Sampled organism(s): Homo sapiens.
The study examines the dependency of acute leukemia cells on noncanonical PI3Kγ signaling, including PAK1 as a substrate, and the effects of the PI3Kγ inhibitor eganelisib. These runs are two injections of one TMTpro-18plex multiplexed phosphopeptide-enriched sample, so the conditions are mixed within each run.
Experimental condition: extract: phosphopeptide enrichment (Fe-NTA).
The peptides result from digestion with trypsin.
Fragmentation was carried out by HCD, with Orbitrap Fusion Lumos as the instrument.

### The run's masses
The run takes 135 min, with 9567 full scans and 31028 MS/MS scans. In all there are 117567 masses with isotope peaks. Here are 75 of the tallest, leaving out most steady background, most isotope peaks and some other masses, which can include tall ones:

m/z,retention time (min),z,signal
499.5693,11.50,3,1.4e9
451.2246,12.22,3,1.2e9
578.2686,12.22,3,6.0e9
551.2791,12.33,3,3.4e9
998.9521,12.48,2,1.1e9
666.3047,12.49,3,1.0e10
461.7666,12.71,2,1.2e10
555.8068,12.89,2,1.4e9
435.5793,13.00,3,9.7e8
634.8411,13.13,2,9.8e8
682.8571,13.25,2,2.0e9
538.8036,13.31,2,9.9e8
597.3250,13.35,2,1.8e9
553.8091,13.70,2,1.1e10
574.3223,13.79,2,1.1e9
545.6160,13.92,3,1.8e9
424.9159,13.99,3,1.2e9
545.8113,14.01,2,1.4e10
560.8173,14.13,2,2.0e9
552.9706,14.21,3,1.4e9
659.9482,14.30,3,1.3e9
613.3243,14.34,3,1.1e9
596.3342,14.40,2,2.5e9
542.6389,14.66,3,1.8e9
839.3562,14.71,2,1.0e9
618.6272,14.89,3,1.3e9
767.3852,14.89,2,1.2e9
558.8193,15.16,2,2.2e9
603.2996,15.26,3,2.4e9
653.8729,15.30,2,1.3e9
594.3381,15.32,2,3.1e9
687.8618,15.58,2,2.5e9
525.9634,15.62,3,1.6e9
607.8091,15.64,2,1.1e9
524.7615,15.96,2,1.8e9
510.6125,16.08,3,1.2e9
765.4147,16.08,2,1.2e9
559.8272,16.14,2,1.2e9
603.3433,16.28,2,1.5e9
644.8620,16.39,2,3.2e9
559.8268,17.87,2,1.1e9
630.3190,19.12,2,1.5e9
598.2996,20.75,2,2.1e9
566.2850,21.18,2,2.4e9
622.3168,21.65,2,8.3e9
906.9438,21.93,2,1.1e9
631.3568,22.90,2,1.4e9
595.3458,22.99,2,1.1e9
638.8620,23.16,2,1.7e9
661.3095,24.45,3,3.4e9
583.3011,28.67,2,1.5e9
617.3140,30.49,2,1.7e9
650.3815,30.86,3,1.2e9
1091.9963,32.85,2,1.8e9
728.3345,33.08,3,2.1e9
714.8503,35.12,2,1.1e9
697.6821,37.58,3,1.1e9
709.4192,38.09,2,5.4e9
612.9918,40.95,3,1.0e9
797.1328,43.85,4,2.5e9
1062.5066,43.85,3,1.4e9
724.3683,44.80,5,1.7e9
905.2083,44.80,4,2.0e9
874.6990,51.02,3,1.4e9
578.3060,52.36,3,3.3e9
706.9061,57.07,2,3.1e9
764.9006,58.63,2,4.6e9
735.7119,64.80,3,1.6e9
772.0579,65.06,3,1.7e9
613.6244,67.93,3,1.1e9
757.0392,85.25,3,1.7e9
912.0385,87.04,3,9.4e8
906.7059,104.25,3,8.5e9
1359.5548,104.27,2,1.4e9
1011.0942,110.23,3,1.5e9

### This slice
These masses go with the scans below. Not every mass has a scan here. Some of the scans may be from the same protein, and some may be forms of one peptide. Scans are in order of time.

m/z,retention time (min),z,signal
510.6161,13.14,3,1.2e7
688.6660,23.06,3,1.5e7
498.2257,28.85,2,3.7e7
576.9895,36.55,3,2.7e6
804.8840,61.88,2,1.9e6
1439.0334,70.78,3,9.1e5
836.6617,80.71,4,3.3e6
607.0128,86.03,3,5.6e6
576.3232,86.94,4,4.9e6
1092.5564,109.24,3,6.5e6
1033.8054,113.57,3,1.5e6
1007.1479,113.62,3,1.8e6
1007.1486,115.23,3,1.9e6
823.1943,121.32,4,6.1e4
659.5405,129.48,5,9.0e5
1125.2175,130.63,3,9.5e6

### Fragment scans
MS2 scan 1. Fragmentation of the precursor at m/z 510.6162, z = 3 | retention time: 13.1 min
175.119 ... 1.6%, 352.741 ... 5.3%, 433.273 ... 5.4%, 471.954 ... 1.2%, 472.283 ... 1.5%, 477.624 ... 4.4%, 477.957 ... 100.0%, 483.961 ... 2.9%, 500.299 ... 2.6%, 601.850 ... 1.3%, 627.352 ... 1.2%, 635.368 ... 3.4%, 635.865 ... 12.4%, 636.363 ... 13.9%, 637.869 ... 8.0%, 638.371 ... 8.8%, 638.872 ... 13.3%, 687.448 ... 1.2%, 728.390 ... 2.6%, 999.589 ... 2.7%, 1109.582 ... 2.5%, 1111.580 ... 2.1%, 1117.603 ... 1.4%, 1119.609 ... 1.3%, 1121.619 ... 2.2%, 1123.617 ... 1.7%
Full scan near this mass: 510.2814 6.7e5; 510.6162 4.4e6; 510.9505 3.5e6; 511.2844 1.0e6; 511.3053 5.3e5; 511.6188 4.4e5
Peak identities: [(175.119, "y1"), (352.741, "y3 2+"), (433.273, "b1"), (687.448, "y3-NH3"), (999.589, "y6-H3PO4"), (500.299, "y6-H3PO4 2+"), (728.390, "b4-H3PO4"), (477.957, "parent-H3PO4 3+")]
First choice: (tmtpro)-QPS(ph)EPK(tmtpro)R (95%)
Source protein: Ras-related protein Rab-22A (RAB22A, Q9UL26)

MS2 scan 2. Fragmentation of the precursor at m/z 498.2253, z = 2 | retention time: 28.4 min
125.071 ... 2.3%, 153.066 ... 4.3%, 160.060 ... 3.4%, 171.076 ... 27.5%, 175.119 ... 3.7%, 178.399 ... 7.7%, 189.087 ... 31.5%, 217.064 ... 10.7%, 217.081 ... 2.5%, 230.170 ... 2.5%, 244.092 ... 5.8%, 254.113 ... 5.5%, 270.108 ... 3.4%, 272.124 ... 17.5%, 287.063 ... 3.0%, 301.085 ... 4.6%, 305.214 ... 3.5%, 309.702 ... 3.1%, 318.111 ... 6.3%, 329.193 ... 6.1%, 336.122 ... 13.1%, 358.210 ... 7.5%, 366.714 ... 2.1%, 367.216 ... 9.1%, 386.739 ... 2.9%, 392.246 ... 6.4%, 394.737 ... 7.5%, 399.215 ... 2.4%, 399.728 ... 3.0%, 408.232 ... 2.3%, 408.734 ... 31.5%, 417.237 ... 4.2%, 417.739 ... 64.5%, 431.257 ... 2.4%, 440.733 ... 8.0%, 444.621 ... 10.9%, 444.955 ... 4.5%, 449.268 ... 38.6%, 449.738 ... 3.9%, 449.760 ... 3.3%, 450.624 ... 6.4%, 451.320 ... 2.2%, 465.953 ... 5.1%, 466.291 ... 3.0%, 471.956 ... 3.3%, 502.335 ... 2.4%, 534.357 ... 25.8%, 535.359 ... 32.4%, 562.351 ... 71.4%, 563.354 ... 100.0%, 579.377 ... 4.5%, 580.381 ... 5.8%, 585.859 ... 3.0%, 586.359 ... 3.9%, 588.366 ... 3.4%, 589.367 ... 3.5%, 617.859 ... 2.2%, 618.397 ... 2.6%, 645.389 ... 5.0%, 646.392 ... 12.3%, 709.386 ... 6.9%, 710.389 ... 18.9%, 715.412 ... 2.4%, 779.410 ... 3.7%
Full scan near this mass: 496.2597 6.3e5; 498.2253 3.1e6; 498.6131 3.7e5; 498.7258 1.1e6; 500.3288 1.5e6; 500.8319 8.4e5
Peak identities: -
First choice: unassigned

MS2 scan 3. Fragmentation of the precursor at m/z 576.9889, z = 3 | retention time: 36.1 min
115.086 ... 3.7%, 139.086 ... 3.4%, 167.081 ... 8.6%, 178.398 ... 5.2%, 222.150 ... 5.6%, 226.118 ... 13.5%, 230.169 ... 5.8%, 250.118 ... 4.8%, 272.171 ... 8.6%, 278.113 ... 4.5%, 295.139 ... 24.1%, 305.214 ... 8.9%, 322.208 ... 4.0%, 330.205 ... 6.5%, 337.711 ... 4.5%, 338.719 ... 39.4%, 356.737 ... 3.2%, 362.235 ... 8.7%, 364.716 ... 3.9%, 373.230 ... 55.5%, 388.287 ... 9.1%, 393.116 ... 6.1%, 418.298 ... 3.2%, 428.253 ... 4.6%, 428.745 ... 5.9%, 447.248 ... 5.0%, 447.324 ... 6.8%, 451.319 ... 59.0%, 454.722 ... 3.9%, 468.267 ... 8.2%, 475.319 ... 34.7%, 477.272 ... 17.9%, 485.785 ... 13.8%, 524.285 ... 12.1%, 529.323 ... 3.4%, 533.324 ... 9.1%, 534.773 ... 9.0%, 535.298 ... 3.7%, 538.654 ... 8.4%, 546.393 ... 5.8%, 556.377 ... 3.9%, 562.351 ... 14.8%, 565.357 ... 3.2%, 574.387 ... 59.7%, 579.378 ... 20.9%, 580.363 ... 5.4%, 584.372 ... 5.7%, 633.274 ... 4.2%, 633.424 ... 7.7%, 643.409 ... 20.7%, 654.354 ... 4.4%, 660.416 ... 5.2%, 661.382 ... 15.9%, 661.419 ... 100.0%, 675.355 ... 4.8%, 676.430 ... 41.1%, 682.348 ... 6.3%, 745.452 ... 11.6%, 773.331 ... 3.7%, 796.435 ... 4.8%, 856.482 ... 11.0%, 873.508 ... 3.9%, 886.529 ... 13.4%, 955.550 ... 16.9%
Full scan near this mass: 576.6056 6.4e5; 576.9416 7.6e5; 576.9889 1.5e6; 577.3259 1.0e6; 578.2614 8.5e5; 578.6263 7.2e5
Peak identities: [(451.319, "y1"), (579.378, "y2"), (676.430, "y3"), (338.719, "y3 2+"), (534.773, "y6 2+"), (362.235, "b1"), (475.319, "b2"), (574.387, "b3"), (661.419, "b4"), (886.529, "b6"), (562.351, "y2-NH3"), (330.205, "y3-NH3 2+"), (745.452, "y4-H3PO4"), (373.230, "y4-H3PO4 2+"), (873.508, "y5-H3PO4"), (485.785, "y6-H3PO4 2+"), (675.355, "y9-H2O 2+"), (556.377, "b3-H2O"), (643.409, "b4-H2O"), (955.550, "b7-H3PO4"), (447.324, "a2"), (546.393, "a3"), (633.424, "a4"), (226.118, "internal PQ"), (393.116, "internal PQS(ph)"), (305.214, "cleaved tag")]
First choice: (tmtpro)-GLVSPQS(ph)PQK(tmtpro) (99%)
Source protein: B-cell lymphoma 6 protein (BCL6, P41182)

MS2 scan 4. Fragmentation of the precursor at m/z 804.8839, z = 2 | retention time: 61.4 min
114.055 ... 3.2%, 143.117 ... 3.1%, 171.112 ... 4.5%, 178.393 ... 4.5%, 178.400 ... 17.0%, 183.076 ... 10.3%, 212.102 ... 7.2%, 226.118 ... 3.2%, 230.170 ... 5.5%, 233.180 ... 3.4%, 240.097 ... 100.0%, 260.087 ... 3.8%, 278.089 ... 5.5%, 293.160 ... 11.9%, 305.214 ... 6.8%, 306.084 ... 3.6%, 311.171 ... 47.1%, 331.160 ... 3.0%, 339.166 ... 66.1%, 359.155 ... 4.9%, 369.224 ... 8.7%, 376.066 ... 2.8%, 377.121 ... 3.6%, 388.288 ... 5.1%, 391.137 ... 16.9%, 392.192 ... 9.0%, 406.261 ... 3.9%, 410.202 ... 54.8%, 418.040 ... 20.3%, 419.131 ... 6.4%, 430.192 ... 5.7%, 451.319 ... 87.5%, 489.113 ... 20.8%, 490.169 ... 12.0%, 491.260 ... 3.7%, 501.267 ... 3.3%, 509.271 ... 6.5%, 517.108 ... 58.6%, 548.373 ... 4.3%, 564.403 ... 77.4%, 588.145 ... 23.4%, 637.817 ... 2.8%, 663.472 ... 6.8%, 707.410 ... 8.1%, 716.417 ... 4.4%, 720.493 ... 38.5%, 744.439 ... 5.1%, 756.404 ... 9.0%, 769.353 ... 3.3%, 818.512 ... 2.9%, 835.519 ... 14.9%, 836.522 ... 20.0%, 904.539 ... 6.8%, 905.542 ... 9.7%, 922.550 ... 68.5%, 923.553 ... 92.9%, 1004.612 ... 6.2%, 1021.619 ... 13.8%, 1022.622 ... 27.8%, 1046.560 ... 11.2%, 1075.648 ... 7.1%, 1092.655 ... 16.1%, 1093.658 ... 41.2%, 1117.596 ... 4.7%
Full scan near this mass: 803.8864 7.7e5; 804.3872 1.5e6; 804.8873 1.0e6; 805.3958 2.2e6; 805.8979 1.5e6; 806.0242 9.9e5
Peak identities: [(451.319, "y1"), (564.403, "y2"), (663.472, "y3"), (720.493, "y4"), (835.519, "y5"), (114.055, "b1"), (904.539, "y6-H3PO4"), (183.076, "b2-H3PO4"), (240.097, "b3-H3PO4"), (339.166, "b4-H3PO4"), (419.131, "b4-H2O"), (410.202, "b5-H3PO4"), (490.169, "b5-H2O"), (509.271, "b6-H3PO4"), (143.117, "internal VA-CO"), (171.112, "internal VA"), (305.214, "cleaved tag")]
First choice: (ac)-AS(ph)GVAVS(ph)DGVIK(tmtpro) (99%)
Source protein: Cofilin-1 (CFL1, P23528)

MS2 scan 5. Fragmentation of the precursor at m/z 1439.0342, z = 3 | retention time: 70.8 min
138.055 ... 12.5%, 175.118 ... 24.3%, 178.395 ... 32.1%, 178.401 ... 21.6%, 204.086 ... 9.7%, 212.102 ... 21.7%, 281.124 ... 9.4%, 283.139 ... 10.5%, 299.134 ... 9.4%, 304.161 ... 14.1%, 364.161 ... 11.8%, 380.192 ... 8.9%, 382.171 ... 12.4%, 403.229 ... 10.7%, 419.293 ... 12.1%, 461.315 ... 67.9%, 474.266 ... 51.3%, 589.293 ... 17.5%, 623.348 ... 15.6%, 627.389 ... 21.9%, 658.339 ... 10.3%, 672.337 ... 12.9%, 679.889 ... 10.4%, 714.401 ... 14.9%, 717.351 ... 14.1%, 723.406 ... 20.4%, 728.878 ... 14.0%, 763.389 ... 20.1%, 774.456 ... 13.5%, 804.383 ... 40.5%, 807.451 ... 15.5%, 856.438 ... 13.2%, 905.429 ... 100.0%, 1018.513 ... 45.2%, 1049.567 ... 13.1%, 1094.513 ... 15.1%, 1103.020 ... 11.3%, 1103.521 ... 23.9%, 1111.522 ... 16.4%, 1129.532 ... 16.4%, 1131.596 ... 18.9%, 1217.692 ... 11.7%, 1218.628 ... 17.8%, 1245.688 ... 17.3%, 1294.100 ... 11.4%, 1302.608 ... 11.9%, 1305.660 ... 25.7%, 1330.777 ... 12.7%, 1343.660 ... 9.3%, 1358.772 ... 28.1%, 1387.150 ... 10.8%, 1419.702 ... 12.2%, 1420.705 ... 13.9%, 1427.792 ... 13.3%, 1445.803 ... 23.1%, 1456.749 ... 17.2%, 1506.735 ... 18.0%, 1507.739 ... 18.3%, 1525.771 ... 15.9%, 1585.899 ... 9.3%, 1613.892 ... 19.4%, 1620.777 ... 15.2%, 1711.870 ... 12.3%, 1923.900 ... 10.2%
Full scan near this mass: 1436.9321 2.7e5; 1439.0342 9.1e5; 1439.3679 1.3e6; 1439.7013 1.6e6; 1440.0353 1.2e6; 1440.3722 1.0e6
Peak identities: [(175.118, "y1"), (304.161, "y2"), (403.229, "y3"), (474.266, "y4"), (589.293, "y5"), (717.351, "y6"), (804.383, "y7"), (905.429, "y8"), (1018.513, "y9"), (1131.596, "y10"), (1218.628, "y11"), (1305.660, "y12"), (1419.702, "y13"), (1506.735, "y14"), (1620.777, "y15"), (1103.020, "y21 2+"), (1302.608, "y25 2+"), (461.315, "b1"), (1343.660, "b9"), (672.337, "b9 2+"), (1456.749, "b10"), (728.878, "b10 2+"), (1711.870, "b13"), (856.438, "b13 2+"), (1094.513, "y21-NH3 2+"), (1294.100, "y25-NH3 2+"), (627.389, "b3-H3PO4"), (774.456, "b4-H3PO4"), (1049.567, "b7-H3PO4"), (1129.532, "b7-H2O"), (1245.688, "b9-H3PO4"), (623.348, "b9-H3PO4 2+"), (1358.772, "b10-H3PO4"), (679.889, "b10-H3PO4 2+"), (1445.803, "b11-H3PO4"), (1525.771, "b11-H2O"), (723.406, "b11-H3PO4 2+"), (763.389, "b11-H2O 2+"), (1613.892, "b13-H3PO4"), (807.451, "b13-H3PO4 2+"), (212.102, "internal PN"), (281.124, "internal PNS-H2O"), (283.139, "internal APN"), (299.134, "internal PNS"), (380.192, "internal PAPN"), (1103.521, "y21 2+ isotope"), (1420.705, "y13 isotope"), (1507.739, "y14 isotope")]
First choice: (tmtpro)-RPS(ph)FSSTPVISPAPNSTPANSNTNSNSSLITSQDAVER (50%) or (tmtpro)-RPSFSST(ph)PVISPAPNSTPANSNTNSNSSLITSQDAVER (30%) or (tmtpro)-RPSFS(ph)STPVISPAPNSTPANSNTNSNSSLITSQDAVER (10%) or (tmtpro)-RPSFSS(ph)TPVISPAPNSTPANSNTNSNSSLITSQDAVER (10%)
Source protein: Protein strawberry notch homolog 1 (SBNO1, A3KN83)

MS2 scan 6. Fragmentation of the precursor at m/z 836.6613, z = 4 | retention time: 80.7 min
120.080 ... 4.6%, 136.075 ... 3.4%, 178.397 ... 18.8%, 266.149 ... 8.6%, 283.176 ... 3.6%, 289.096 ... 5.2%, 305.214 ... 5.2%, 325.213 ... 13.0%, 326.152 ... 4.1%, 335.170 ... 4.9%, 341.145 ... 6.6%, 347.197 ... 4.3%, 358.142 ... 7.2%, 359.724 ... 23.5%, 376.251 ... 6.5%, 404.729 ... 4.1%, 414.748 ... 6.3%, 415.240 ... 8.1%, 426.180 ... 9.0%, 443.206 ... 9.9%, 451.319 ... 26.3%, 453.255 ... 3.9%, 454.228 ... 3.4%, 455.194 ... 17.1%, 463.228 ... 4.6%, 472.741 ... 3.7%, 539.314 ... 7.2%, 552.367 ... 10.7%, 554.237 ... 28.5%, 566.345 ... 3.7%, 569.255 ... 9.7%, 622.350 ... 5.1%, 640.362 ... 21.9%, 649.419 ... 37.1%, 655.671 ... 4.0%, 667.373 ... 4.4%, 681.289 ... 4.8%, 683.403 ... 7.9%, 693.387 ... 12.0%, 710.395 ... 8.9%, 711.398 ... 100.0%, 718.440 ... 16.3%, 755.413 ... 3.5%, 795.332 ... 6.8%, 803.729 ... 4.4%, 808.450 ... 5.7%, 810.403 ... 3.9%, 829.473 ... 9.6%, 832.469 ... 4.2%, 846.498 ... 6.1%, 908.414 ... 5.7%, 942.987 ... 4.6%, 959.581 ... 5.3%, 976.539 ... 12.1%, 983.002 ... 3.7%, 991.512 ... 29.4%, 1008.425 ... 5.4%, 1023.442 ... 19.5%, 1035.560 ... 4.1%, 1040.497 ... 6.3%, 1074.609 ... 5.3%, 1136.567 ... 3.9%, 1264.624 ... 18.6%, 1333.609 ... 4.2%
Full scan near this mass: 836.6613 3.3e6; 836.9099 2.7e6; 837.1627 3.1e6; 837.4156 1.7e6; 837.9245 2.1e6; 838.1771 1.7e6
Peak identities: [(451.319, "y1"), (552.367, "y2"), (649.419, "y3"), (325.213, "y3 2+"), (472.741, "y5 2+"), (1040.497, "y15 2+"), (376.251, "b1"), (539.314, "b2"), (640.362, "b3"), (711.398, "b4"), (808.450, "b5"), (976.539, "b7"), (1136.567, "b8"), (1264.624, "b9"), (718.440, "y4-H3PO4"), (359.724, "y4-H3PO4 2+"), (846.498, "y5-H3PO4"), (959.581, "y6-H3PO4"), (1074.609, "y7-H3PO4"), (942.987, "y14-H3PO4 2+"), (991.512, "y15-H3PO4 2+"), (622.350, "b3-H2O"), (693.387, "b4-H2O"), (683.403, "a4"), (266.149, "internal APP"), (289.096, "internal C(cam)Q"), (326.152, "internal PPM"), (341.145, "internal PEN"), (358.142, "internal PME"), (426.180, "internal PPAC(cam)"), (454.228, "internal PENL"), (455.194, "internal PPME"), (554.237, "internal PPAC(cam)Q"), (569.255, "internal PENLD"), (681.289, "internal PPMEPE"), (136.075, "immonium Y"), (305.214, "cleaved tag")]
First choice: (tmtpro)-AYTAPPAC(cam)QPPMEPENLDLQS(ph)PTK(tmtpro) (99%)
Source protein: B-cell lymphoma 6 protein (BCL6, P41182)

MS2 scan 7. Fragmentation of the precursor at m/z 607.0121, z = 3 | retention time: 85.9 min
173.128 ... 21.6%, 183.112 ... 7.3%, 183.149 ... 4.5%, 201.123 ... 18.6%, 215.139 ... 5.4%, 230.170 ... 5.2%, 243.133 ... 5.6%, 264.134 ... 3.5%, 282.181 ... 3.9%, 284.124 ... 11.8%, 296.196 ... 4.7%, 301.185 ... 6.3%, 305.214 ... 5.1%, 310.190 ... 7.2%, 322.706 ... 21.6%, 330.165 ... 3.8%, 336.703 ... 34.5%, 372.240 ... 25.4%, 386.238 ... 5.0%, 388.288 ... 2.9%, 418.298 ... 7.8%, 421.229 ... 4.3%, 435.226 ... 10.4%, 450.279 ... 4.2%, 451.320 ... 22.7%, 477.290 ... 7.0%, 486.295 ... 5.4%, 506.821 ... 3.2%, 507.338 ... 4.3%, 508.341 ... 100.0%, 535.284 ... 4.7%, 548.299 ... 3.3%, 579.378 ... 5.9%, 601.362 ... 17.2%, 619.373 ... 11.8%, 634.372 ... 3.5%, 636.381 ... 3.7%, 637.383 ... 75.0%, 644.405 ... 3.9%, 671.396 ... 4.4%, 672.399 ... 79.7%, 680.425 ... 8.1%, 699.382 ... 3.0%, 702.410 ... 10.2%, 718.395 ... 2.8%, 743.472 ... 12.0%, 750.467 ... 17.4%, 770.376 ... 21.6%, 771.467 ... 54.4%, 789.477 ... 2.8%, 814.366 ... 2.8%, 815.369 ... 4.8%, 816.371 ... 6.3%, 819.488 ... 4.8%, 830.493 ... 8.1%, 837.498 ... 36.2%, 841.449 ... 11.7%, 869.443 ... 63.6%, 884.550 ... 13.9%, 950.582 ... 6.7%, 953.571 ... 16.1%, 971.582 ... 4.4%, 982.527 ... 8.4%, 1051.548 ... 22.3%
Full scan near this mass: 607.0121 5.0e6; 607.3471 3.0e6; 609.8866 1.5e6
Peak identities: [(451.320, "y1"), (508.341, "y2"), (637.383, "y3"), (750.467, "y4"), (837.498, "y5"), (950.582, "y6"), (418.298, "b1"), (770.376, "b5"), (869.443, "b6"), (982.527, "b7"), (619.373, "y3-H2O"), (310.190, "y3-H2O 2+"), (819.488, "y5-H2O"), (601.362, "b4-H3PO4"), (672.399, "b5-H3PO4"), (771.467, "b6-H3PO4"), (884.550, "b7-H3PO4"), (971.582, "b8-H3PO4"), (1051.548, "b8-H2O"), (841.449, "a6"), (173.128, "internal IS-CO"), (183.112, "internal IS-H2O"), (201.123, "internal IS"), (215.139, "internal LE-CO"), (243.133, "internal LE"), (330.165, "internal SLE"), (305.214, "cleaved tag")]
First choice: (tmtpro)-LGGS(ph)AVISLEGK(tmtpro) (99%)
Source protein: Cofilin-1 (CFL1, P23528)

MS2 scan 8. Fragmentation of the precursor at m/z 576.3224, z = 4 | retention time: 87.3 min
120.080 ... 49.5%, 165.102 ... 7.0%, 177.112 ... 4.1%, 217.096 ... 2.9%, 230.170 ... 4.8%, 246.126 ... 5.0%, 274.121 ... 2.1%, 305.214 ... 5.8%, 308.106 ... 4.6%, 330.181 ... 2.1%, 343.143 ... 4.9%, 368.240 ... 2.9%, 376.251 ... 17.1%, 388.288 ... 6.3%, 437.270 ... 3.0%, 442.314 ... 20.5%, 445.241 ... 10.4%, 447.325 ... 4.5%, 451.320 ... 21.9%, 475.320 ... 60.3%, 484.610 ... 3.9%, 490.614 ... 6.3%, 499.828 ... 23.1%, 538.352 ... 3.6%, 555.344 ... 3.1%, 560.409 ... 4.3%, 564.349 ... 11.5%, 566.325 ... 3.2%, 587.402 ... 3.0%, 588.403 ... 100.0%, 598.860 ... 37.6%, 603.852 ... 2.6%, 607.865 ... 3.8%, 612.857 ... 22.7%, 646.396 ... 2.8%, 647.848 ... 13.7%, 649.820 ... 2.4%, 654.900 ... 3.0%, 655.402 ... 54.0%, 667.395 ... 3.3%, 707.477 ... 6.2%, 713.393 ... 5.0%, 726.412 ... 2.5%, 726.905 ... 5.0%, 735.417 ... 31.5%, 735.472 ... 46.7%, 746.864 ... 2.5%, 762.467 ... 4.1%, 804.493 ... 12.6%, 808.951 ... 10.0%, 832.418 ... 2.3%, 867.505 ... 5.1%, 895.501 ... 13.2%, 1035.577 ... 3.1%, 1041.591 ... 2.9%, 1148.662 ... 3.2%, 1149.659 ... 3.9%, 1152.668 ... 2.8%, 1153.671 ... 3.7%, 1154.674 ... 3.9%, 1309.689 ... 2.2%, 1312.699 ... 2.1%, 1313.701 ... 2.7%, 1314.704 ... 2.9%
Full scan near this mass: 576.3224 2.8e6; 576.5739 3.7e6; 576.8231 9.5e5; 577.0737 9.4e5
Peak identities: [(451.320, "y1"), (442.314, "y2 2+"), (499.828, "y3 2+"), (564.349, "y4 2+"), (647.848, "y5 2+"), (376.251, "b1"), (475.320, "b2"), (588.403, "b3"), (735.472, "b4"), (895.501, "b5"), (555.344, "y4-H2O 2+"), (598.860, "y5-H3PO4 2+"), (655.402, "y6-H3PO4 2+"), (735.417, "y7-H3PO4 2+"), (808.951, "y8-H3PO4 2+"), (447.325, "a2"), (560.409, "a3"), (707.477, "a4"), (867.505, "a5"), (246.126, "internal C(cam)L-CO"), (274.121, "internal C(cam)L"), (308.106, "internal FC(cam)"), (120.080, "immonium F"), (305.214, "cleaved tag")]
First choice: (tmtpro)-AVLFC(cam)LS(ph)EDK(tmtpro)K(tmtpro) (99%)
Source protein: Cofilin-1 (CFL1, P23528)

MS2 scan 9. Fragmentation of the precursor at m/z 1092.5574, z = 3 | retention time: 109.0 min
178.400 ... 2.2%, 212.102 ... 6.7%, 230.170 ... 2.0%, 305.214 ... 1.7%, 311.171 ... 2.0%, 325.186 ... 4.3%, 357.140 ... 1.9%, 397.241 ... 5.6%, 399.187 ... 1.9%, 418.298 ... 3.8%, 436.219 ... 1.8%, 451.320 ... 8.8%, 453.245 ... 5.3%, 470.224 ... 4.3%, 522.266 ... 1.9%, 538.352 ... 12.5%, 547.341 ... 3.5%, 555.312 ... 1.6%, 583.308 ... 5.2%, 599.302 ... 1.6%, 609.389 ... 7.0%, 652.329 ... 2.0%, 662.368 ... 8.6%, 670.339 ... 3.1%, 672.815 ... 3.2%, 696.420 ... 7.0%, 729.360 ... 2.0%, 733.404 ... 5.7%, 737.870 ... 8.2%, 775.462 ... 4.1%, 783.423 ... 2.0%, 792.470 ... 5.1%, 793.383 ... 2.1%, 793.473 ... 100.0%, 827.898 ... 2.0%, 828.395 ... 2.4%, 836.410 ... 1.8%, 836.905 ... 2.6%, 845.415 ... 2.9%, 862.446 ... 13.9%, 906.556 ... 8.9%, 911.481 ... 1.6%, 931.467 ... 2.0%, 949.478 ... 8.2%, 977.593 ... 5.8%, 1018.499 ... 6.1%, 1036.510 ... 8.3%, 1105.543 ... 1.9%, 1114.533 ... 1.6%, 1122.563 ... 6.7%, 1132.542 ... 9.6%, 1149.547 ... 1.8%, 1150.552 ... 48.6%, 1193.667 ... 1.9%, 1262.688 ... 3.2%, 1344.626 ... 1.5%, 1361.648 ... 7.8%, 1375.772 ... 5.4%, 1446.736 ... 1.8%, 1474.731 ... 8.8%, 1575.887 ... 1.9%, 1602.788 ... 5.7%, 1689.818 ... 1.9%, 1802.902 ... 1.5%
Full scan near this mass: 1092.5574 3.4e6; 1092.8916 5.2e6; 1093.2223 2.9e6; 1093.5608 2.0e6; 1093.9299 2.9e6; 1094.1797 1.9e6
Peak identities: [(451.320, "y1"), (538.352, "y2"), (609.389, "y3"), (696.420, "y4"), (793.473, "y5"), (397.241, "y5 2+"), (906.556, "y6"), (977.593, "y7"), (1193.667, "y9"), (418.298, "b1"), (547.341, "b2"), (662.368, "b3"), (733.404, "b4"), (862.446, "b5"), (949.478, "b6"), (1036.510, "b7"), (1150.552, "b8"), (1361.648, "b10"), (1474.731, "b11"), (1602.788, "b12"), (1689.818, "b13"), (1802.902, "b14"), (775.462, "y5-H2O"), (1262.688, "y10-H3PO4"), (1375.772, "y11-H3PO4"), (1575.887, "y13-H3PO4"), (931.467, "b6-H2O"), (1018.499, "b7-H2O"), (1132.542, "b8-H2O"), (1344.626, "b10-NH3"), (1122.563, "a8"), (1446.736, "a11"), (212.102, "internal NP"), (325.186, "internal PNL"), (453.245, "internal PNLQ"), (305.214, "cleaved tag")]
First choice: (tmtpro)-LEDAESSNPNLQSLLS(ph)TDALPSASK(tmtpro) (95%)
Source protein: Histone chaperone ASF1A (ASF1A, Q9Y294)

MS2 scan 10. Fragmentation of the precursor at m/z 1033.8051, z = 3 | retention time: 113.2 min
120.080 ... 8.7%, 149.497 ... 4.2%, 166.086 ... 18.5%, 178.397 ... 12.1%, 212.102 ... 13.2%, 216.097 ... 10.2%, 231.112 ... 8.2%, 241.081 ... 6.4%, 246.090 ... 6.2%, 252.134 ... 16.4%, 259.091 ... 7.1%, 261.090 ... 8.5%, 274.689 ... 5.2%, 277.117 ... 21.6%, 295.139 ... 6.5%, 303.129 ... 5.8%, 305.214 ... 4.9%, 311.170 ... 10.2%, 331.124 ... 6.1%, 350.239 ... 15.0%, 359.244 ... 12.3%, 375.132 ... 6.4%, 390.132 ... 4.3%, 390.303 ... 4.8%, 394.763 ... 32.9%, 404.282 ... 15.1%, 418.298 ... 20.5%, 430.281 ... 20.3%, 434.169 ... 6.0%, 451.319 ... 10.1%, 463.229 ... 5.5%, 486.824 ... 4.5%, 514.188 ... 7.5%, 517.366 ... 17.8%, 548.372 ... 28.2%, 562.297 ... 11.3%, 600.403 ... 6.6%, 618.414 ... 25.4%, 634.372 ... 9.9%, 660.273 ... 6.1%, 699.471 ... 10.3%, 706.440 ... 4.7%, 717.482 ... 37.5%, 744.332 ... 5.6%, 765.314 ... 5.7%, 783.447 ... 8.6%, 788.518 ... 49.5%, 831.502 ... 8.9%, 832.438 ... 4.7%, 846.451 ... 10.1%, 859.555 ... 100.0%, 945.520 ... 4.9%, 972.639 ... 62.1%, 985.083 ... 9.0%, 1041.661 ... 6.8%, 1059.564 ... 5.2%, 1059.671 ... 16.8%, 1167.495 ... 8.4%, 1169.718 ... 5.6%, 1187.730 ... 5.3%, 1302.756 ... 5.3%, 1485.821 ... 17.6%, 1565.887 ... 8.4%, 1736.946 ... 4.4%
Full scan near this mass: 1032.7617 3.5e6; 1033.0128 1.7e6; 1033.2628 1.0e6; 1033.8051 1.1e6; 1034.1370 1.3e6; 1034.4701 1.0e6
Peak identities: [(166.086, "y1"), (1167.495, "y10"), (418.298, "b1"), (517.366, "b2"), (618.414, "b3"), (717.482, "b4"), (788.518, "b5"), (859.555, "b6"), (972.639, "b7"), (1059.671, "b8"), (1187.730, "b9"), (1302.756, "b10"), (277.117, "y2-H2O"), (600.403, "b3-H2O"), (699.471, "b4-H2O"), (1041.661, "b8-H2O"), (1169.718, "b9-H2O"), (1485.821, "b12-H3PO4"), (390.303, "a1"), (212.102, "internal NP"), (216.097, "internal SQ"), (241.081, "internal EE-H2O"), (246.090, "internal NM"), (259.091, "internal EE"), (261.090, "internal ME"), (303.129, "internal STN"), (311.170, "internal PNV"), (331.124, "internal SQD"), (375.132, "internal NME"), (390.132, "internal MEE"), (434.169, "internal STNM"), (660.273, "internal PAT(ph)PNV"), (120.080, "immonium F"), (305.214, "cleaved tag")]
First choice: (tmtpro)-IVTVAAISQDS(ph)NPAT(ph)PNVSTNMEEF (80%) or (tmtpro)-IVTVAAISQDSNPAT(ph)PNVS(ph)TNMEEF (5%) or (tmtpro)-IVTVAAISQDS(ph)NPATPNVS(ph)TNMEEF (5%)
Source protein: Transcription factor Sp4 (SP4, Q02446)

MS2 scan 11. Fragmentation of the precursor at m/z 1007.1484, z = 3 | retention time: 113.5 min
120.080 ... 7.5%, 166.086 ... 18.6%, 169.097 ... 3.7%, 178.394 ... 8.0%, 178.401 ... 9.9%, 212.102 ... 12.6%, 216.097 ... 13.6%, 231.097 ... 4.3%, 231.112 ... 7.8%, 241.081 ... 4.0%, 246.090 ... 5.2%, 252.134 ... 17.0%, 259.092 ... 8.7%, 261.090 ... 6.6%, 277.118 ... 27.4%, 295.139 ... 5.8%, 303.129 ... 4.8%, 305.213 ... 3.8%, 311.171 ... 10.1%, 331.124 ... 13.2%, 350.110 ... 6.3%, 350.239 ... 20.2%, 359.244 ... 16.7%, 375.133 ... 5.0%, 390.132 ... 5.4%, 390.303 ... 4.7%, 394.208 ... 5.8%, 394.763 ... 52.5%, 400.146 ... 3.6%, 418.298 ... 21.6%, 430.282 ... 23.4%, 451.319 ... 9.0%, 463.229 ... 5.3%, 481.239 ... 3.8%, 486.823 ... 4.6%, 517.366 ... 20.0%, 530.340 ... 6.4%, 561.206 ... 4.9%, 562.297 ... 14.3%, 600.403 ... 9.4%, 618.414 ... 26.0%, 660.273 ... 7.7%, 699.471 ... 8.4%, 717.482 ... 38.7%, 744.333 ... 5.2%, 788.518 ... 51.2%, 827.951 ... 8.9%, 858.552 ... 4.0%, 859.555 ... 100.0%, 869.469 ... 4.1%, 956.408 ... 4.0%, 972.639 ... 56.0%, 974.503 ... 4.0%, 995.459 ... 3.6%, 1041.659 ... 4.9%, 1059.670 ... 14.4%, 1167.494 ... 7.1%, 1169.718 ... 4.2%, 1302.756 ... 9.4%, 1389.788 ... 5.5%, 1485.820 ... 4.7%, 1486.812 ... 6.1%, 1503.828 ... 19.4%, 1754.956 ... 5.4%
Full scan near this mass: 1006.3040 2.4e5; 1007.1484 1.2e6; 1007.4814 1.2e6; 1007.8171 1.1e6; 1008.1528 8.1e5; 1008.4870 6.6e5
Peak identities: [(166.086, "y1"), (956.408, "y8"), (1167.494, "y10"), (418.298, "b1"), (517.366, "b2"), (618.414, "b3"), (717.482, "b4"), (788.518, "b5"), (859.555, "b6"), (972.639, "b7"), (1059.670, "b8"), (1302.756, "b10"), (1389.788, "b11"), (1503.828, "b12"), (277.118, "y2-H2O"), (600.403, "b3-H2O"), (699.471, "b4-H2O"), (1041.659, "b8-H2O"), (1169.718, "b9-H2O"), (1485.820, "b12-H2O"), (1486.812, "b12-NH3"), (1754.956, "b15-H3PO4"), (390.303, "a1"), (169.097, "internal PA"), (212.102, "internal NP"), (216.097, "internal SQ"), (231.097, "internal EE-CO"), (241.081, "internal EE-H2O"), (246.090, "internal NM"), (259.092, "internal EE"), (261.090, "internal ME"), (303.129, "internal STN"), (311.171, "internal PNV"), (331.124, "internal SQD"), (350.110, "internal PAT(ph)"), (375.133, "internal NME"), (390.132, "internal MEE"), (561.206, "internal PAT(ph)PN"), (660.273, "internal PAT(ph)PNV"), (120.080, "immonium F"), (305.213, "cleaved tag")]
First choice: (tmtpro)-IVTVAAISQDSNPAT(ph)PNVSTNMEEF (95%)
Source protein: Transcription factor Sp4 (SP4, Q02446)

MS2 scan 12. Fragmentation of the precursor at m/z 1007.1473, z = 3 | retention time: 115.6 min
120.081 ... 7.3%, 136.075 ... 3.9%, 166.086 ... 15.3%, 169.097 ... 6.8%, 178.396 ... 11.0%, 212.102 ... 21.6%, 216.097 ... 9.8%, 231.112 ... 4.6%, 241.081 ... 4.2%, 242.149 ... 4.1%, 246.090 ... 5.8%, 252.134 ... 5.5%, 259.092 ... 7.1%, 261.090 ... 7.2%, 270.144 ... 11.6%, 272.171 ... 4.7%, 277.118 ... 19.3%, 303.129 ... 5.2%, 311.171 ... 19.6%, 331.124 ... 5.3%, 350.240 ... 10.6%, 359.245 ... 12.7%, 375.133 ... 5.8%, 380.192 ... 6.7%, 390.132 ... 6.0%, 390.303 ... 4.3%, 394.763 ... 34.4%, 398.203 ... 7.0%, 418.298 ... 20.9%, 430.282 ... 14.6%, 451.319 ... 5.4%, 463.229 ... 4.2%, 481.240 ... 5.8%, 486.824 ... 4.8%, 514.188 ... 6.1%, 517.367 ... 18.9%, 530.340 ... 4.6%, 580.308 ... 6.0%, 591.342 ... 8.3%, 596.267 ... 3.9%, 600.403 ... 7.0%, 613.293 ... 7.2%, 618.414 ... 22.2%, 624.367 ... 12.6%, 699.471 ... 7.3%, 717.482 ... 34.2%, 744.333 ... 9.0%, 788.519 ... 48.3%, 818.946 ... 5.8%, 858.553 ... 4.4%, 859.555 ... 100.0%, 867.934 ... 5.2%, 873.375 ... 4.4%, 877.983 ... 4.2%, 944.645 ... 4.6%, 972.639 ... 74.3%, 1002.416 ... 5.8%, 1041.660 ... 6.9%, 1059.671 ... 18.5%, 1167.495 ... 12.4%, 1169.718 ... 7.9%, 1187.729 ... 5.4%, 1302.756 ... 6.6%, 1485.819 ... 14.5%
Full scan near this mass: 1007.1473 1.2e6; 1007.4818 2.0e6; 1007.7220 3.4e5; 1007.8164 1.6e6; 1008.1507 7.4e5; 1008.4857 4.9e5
Same precursor as scan 11, but 2 min later. A modification may sit on another residue here, which would move the fragments between the two sites. Shared peaks include that scan's b4, b5, b6, b7, b8, b10, y1 and y10.
Peak identities: [(166.086, "y1"), (1167.495, "y10"), (418.298, "b1"), (517.367, "b2"), (618.414, "b3"), (717.482, "b4"), (788.519, "b5"), (859.555, "b6"), (972.639, "b7"), (1059.671, "b8"), (1187.729, "b9"), (1302.756, "b10"), (277.118, "y2-H2O"), (600.403, "b3-H2O"), (699.471, "b4-H2O"), (1041.660, "b8-H2O"), (1169.718, "b9-H2O"), (1485.819, "b12-H3PO4"), (390.303, "a1"), (944.645, "a7"), (169.097, "internal PA"), (212.102, "internal NP"), (216.097, "internal SQ"), (241.081, "internal EE-H2O"), (242.149, "internal VAA"), (246.090, "internal NM"), (252.134, "internal PAT-H2O"), (259.092, "internal EE"), (261.090, "internal ME"), (270.144, "internal PAT"), (303.129, "internal STN"), (311.171, "internal PNV"), (331.124, "internal SQD"), (375.133, "internal NME"), (390.132, "internal MEE"), (398.203, "internal PNVS"), (481.240, "internal PATPN"), (580.308, "internal PATPNV"), (613.293, "internal PNVSTN"), (120.081, "immonium F")]
First choice: (tmtpro)-IVTVAAISQDS(ph)NPATPNVSTNMEEF (75%) or (tmtpro)-IVTVAAISQDSNPAT(ph)PNVSTNMEEF (25%)
Source protein: Transcription factor Sp4 (SP4, Q02446)

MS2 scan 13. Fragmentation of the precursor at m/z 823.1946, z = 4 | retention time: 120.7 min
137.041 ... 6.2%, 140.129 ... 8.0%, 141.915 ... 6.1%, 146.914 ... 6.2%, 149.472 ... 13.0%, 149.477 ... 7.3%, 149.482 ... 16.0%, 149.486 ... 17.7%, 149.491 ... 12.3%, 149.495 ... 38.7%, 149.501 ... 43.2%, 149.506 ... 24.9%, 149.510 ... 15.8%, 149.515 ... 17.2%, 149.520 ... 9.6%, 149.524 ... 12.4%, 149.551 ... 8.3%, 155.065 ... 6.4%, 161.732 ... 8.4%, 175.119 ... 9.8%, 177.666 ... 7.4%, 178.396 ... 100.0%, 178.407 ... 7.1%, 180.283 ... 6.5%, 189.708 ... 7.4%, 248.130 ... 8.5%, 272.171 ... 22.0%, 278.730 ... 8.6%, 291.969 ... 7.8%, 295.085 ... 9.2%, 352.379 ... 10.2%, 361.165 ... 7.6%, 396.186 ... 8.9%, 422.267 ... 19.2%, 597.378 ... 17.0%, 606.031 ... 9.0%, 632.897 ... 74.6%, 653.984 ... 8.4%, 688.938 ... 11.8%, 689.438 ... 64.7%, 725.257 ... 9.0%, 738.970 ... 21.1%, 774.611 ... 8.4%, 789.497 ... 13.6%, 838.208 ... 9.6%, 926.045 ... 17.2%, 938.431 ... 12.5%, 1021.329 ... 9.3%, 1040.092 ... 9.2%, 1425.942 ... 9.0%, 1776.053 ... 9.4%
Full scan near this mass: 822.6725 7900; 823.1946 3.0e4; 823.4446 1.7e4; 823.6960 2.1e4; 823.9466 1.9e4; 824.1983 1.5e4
Peak identities: [(175.119, "y1"), (272.171, "y2"), (938.431, "y8"), (597.378, "b7 2+"), (632.897, "b8 2+"), (689.438, "b9 2+"), (738.970, "b10 2+"), (789.497, "b11 2+"), (926.045, "b14 2+"), (1040.092, "b16 2+")]
First choice: (tmtpro)-K(tmtpro)GGGTALAIVTSGELDSSVTEVLGS(ph)PR (60%) or (tmtpro)-K(tmtpro)GGGTALAIVTSGELDSSVT(ph)EVLGSPR (15%) or (tmtpro)-K(tmtpro)GGGTALAIVTSGELDS(ph)SVTEVLGSPR (5%)
Source protein: Transcription factor Sp4 (SP4, Q02446)

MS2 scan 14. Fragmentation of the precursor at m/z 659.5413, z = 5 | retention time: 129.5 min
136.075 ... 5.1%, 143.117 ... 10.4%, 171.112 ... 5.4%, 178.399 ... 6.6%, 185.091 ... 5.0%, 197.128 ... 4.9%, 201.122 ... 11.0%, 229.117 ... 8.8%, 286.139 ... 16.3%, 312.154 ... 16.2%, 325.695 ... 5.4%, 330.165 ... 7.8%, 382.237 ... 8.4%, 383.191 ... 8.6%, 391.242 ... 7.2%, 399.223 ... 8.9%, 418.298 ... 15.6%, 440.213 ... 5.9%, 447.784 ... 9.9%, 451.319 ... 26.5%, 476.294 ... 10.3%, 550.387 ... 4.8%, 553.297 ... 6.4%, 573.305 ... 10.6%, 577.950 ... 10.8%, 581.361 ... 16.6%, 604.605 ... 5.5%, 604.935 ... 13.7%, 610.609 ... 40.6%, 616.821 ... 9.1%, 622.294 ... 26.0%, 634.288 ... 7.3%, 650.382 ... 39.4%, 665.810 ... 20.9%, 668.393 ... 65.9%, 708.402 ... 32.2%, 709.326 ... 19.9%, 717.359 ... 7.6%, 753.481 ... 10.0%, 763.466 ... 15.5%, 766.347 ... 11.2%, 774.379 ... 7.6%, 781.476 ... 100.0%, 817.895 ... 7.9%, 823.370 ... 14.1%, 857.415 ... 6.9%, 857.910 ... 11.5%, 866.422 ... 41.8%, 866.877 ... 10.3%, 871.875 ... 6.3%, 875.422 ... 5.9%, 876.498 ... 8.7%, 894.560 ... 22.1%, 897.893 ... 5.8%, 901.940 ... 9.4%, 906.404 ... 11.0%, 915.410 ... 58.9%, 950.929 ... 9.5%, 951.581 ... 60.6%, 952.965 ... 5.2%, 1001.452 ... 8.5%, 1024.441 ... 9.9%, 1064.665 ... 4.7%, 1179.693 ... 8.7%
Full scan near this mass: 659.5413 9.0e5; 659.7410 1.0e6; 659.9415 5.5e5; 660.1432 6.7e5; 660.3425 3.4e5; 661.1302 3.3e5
Peak identities: [(451.319, "y1"), (708.402, "y3"), (622.294, "y7 2+"), (665.810, "y8 2+"), (709.326, "y9 2+"), (766.347, "y10 2+"), (823.370, "y11 2+"), (866.877, "y12 2+"), (915.410, "y13 2+"), (610.609, "y13 3+"), (950.929, "y14 2+"), (634.288, "y14 3+"), (1001.452, "y15 2+"), (418.298, "b1"), (581.361, "b2"), (668.393, "b3"), (781.476, "b4"), (894.560, "b5"), (951.581, "b6"), (1064.665, "b7"), (1179.693, "b8"), (573.305, "y7-H3PO4 2+"), (616.821, "y8-H3PO4 2+"), (717.359, "y10-H3PO4 2+"), (774.379, "y11-H3PO4 2+"), (817.895, "y12-H3PO4 2+"), (866.422, "y13-H3PO4 2+"), (906.404, "y13-H2O 2+"), (901.940, "y14-H3PO4 2+"), (650.382, "b3-H2O"), (763.466, "b4-H2O"), (753.481, "a4"), (143.117, "internal LG-CO"), (171.112, "internal LG"), (185.091, "internal PS"), (201.122, "internal SL"), (229.117, "internal ID"), (286.139, "internal GID"), (312.154, "internal DLT-H2O"), (330.165, "internal DLT"), (399.223, "internal LGID"), (136.075, "immonium Y")]
First choice: (tmtpro)-LYSLLGIDLTAPSNNSSPRDS(ph)PC(cam)K(tmtpro) (98%)
Source protein: Protein strawberry notch homolog 1 (SBNO1, A3KN83)

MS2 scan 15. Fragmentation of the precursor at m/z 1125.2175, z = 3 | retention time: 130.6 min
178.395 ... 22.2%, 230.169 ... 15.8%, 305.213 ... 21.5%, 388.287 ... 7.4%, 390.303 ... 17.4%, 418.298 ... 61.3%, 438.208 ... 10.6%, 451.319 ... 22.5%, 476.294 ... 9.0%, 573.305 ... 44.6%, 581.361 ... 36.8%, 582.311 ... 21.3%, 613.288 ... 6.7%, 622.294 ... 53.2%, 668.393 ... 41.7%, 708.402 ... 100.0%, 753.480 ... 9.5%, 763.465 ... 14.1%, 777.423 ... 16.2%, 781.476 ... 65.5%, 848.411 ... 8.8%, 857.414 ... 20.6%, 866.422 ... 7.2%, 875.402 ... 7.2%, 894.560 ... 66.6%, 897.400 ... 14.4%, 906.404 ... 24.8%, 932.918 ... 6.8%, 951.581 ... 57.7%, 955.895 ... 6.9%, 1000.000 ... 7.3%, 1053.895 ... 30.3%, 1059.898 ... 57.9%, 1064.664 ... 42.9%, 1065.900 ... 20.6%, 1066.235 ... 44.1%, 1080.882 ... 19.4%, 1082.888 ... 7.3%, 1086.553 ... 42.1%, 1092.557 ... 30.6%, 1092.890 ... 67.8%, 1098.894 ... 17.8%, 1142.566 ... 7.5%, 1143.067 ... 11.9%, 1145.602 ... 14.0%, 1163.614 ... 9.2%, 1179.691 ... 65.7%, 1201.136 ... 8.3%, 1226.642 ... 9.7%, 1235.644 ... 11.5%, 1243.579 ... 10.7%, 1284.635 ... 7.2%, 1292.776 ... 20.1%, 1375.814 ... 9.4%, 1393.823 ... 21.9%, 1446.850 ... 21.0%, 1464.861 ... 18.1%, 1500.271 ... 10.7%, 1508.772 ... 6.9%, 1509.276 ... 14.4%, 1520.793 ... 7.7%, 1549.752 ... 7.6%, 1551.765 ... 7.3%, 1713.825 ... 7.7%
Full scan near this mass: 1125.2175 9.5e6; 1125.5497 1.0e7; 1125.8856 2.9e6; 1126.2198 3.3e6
Against scan 14, this peptide measures about 79.96 Da heavier. Shared peaks include that scan's b4, b5, b6, b7, b8, y1, y3 and y7 2+.
Peak identities: [(451.319, "y1"), (708.402, "y3"), (875.402, "y4"), (438.208, "y4 2+"), (1243.579, "y7"), (622.294, "y7 2+"), (418.298, "b1"), (581.361, "b2"), (668.393, "b3"), (781.476, "b4"), (894.560, "b5"), (951.581, "b6"), (1064.664, "b7"), (1179.691, "b8"), (1292.776, "b9"), (1393.823, "b10"), (1464.861, "b11"), (777.423, "y4-H3PO4"), (1145.602, "y7-H3PO4"), (573.305, "y7-H3PO4 2+"), (613.288, "y7-H2O 2+"), (906.404, "y13-H3PO4 2+"), (763.465, "b4-H2O"), (1375.814, "b10-H2O"), (1446.850, "b11-H2O"), (1201.136, "b20-H3PO4 2+"), (1284.635, "b21-H3PO4 2+"), (390.303, "a1"), (753.480, "a4"), (1092.557, "parent-H3PO4 3+"), (305.213, "cleaved tag"), (1092.890, "parent-H3PO4 3+ isotope")]
First choice: (tmtpro)-LYSLLGIDLTAPSNNSS(ph)PRDS(ph)PC(cam)K(tmtpro) (98%)
Source protein: Protein strawberry notch homolog 1 (SBNO1, A3KN83)

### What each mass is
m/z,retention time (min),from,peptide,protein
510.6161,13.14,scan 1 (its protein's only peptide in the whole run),(tmtpro)-QPS(ph)EPK(tmtpro)R,RAB22A (rests on one peptide)
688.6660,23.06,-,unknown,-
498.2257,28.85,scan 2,unknown,-
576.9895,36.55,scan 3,(tmtpro)-GLVSPQS(ph)PQK(tmtpro),BCL6
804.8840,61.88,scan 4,(ac)-AS(ph)GVAVS(ph)DGVIK(tmtpro),CFL1
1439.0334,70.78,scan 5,(tmtpro)-RPS(ph)FSSTPVISPAPNSTPANSNTNSNSSLITSQDAVER (site uncertain),SBNO1
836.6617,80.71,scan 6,(tmtpro)-AYTAPPAC(cam)QPPMEPENLDLQS(ph)PTK(tmtpro),BCL6
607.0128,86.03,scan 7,(tmtpro)-LGGS(ph)AVISLEGK(tmtpro),CFL1
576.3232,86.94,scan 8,(tmtpro)-AVLFC(cam)LS(ph)EDK(tmtpro)K(tmtpro),CFL1
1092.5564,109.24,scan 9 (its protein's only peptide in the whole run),(tmtpro)-LEDAESSNPNLQSLLS(ph)TDALPSASK(tmtpro),ASF1A (rests on one peptide)
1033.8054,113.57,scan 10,(tmtpro)-IVTVAAISQDS(ph)NPAT(ph)PNVSTNMEEF (site uncertain),SP4
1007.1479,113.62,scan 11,(tmtpro)-IVTVAAISQDSNPAT(ph)PNVSTNMEEF,SP4
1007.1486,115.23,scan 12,(tmtpro)-IVTVAAISQDS(ph)NPATPNVSTNMEEF (site uncertain),SP4
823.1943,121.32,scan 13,(tmtpro)-K(tmtpro)GGGTALAIVTSGELDSSVTEVLGS(ph)PR (site uncertain),SP4
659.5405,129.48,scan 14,(tmtpro)-LYSLLGIDLTAPSNNSSPRDS(ph)PC(cam)K(tmtpro),SBNO1
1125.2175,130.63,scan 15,(tmtpro)-LYSLLGIDLTAPSNNSS(ph)PRDS(ph)PC(cam)K(tmtpro),SBNO1

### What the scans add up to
- Scans 3 and 6: 2 peptides of B-cell lymphoma 6 protein (BCL6, P41182). These scans cover residues 327-336 and 407-430 of its 706 residues.
- Scans 4, 7 and 8: 3 peptides of Cofilin-1 (CFL1, P23528). These scans cover residues 2-13, 35-45 and 153-164 of its 166 residues.
- Scans 5, 14 and 15: 2 peptides of Protein strawberry notch homolog 1 (SBNO1, A3KN83). These scans cover residues 677-700 and 813-850 of its 1393 residues.
- Scans 10, 11, 12 and 13: 2 peptides of Transcription factor Sp4 (SP4, Q02446). These scans cover residues 733-784 of its 784 residues.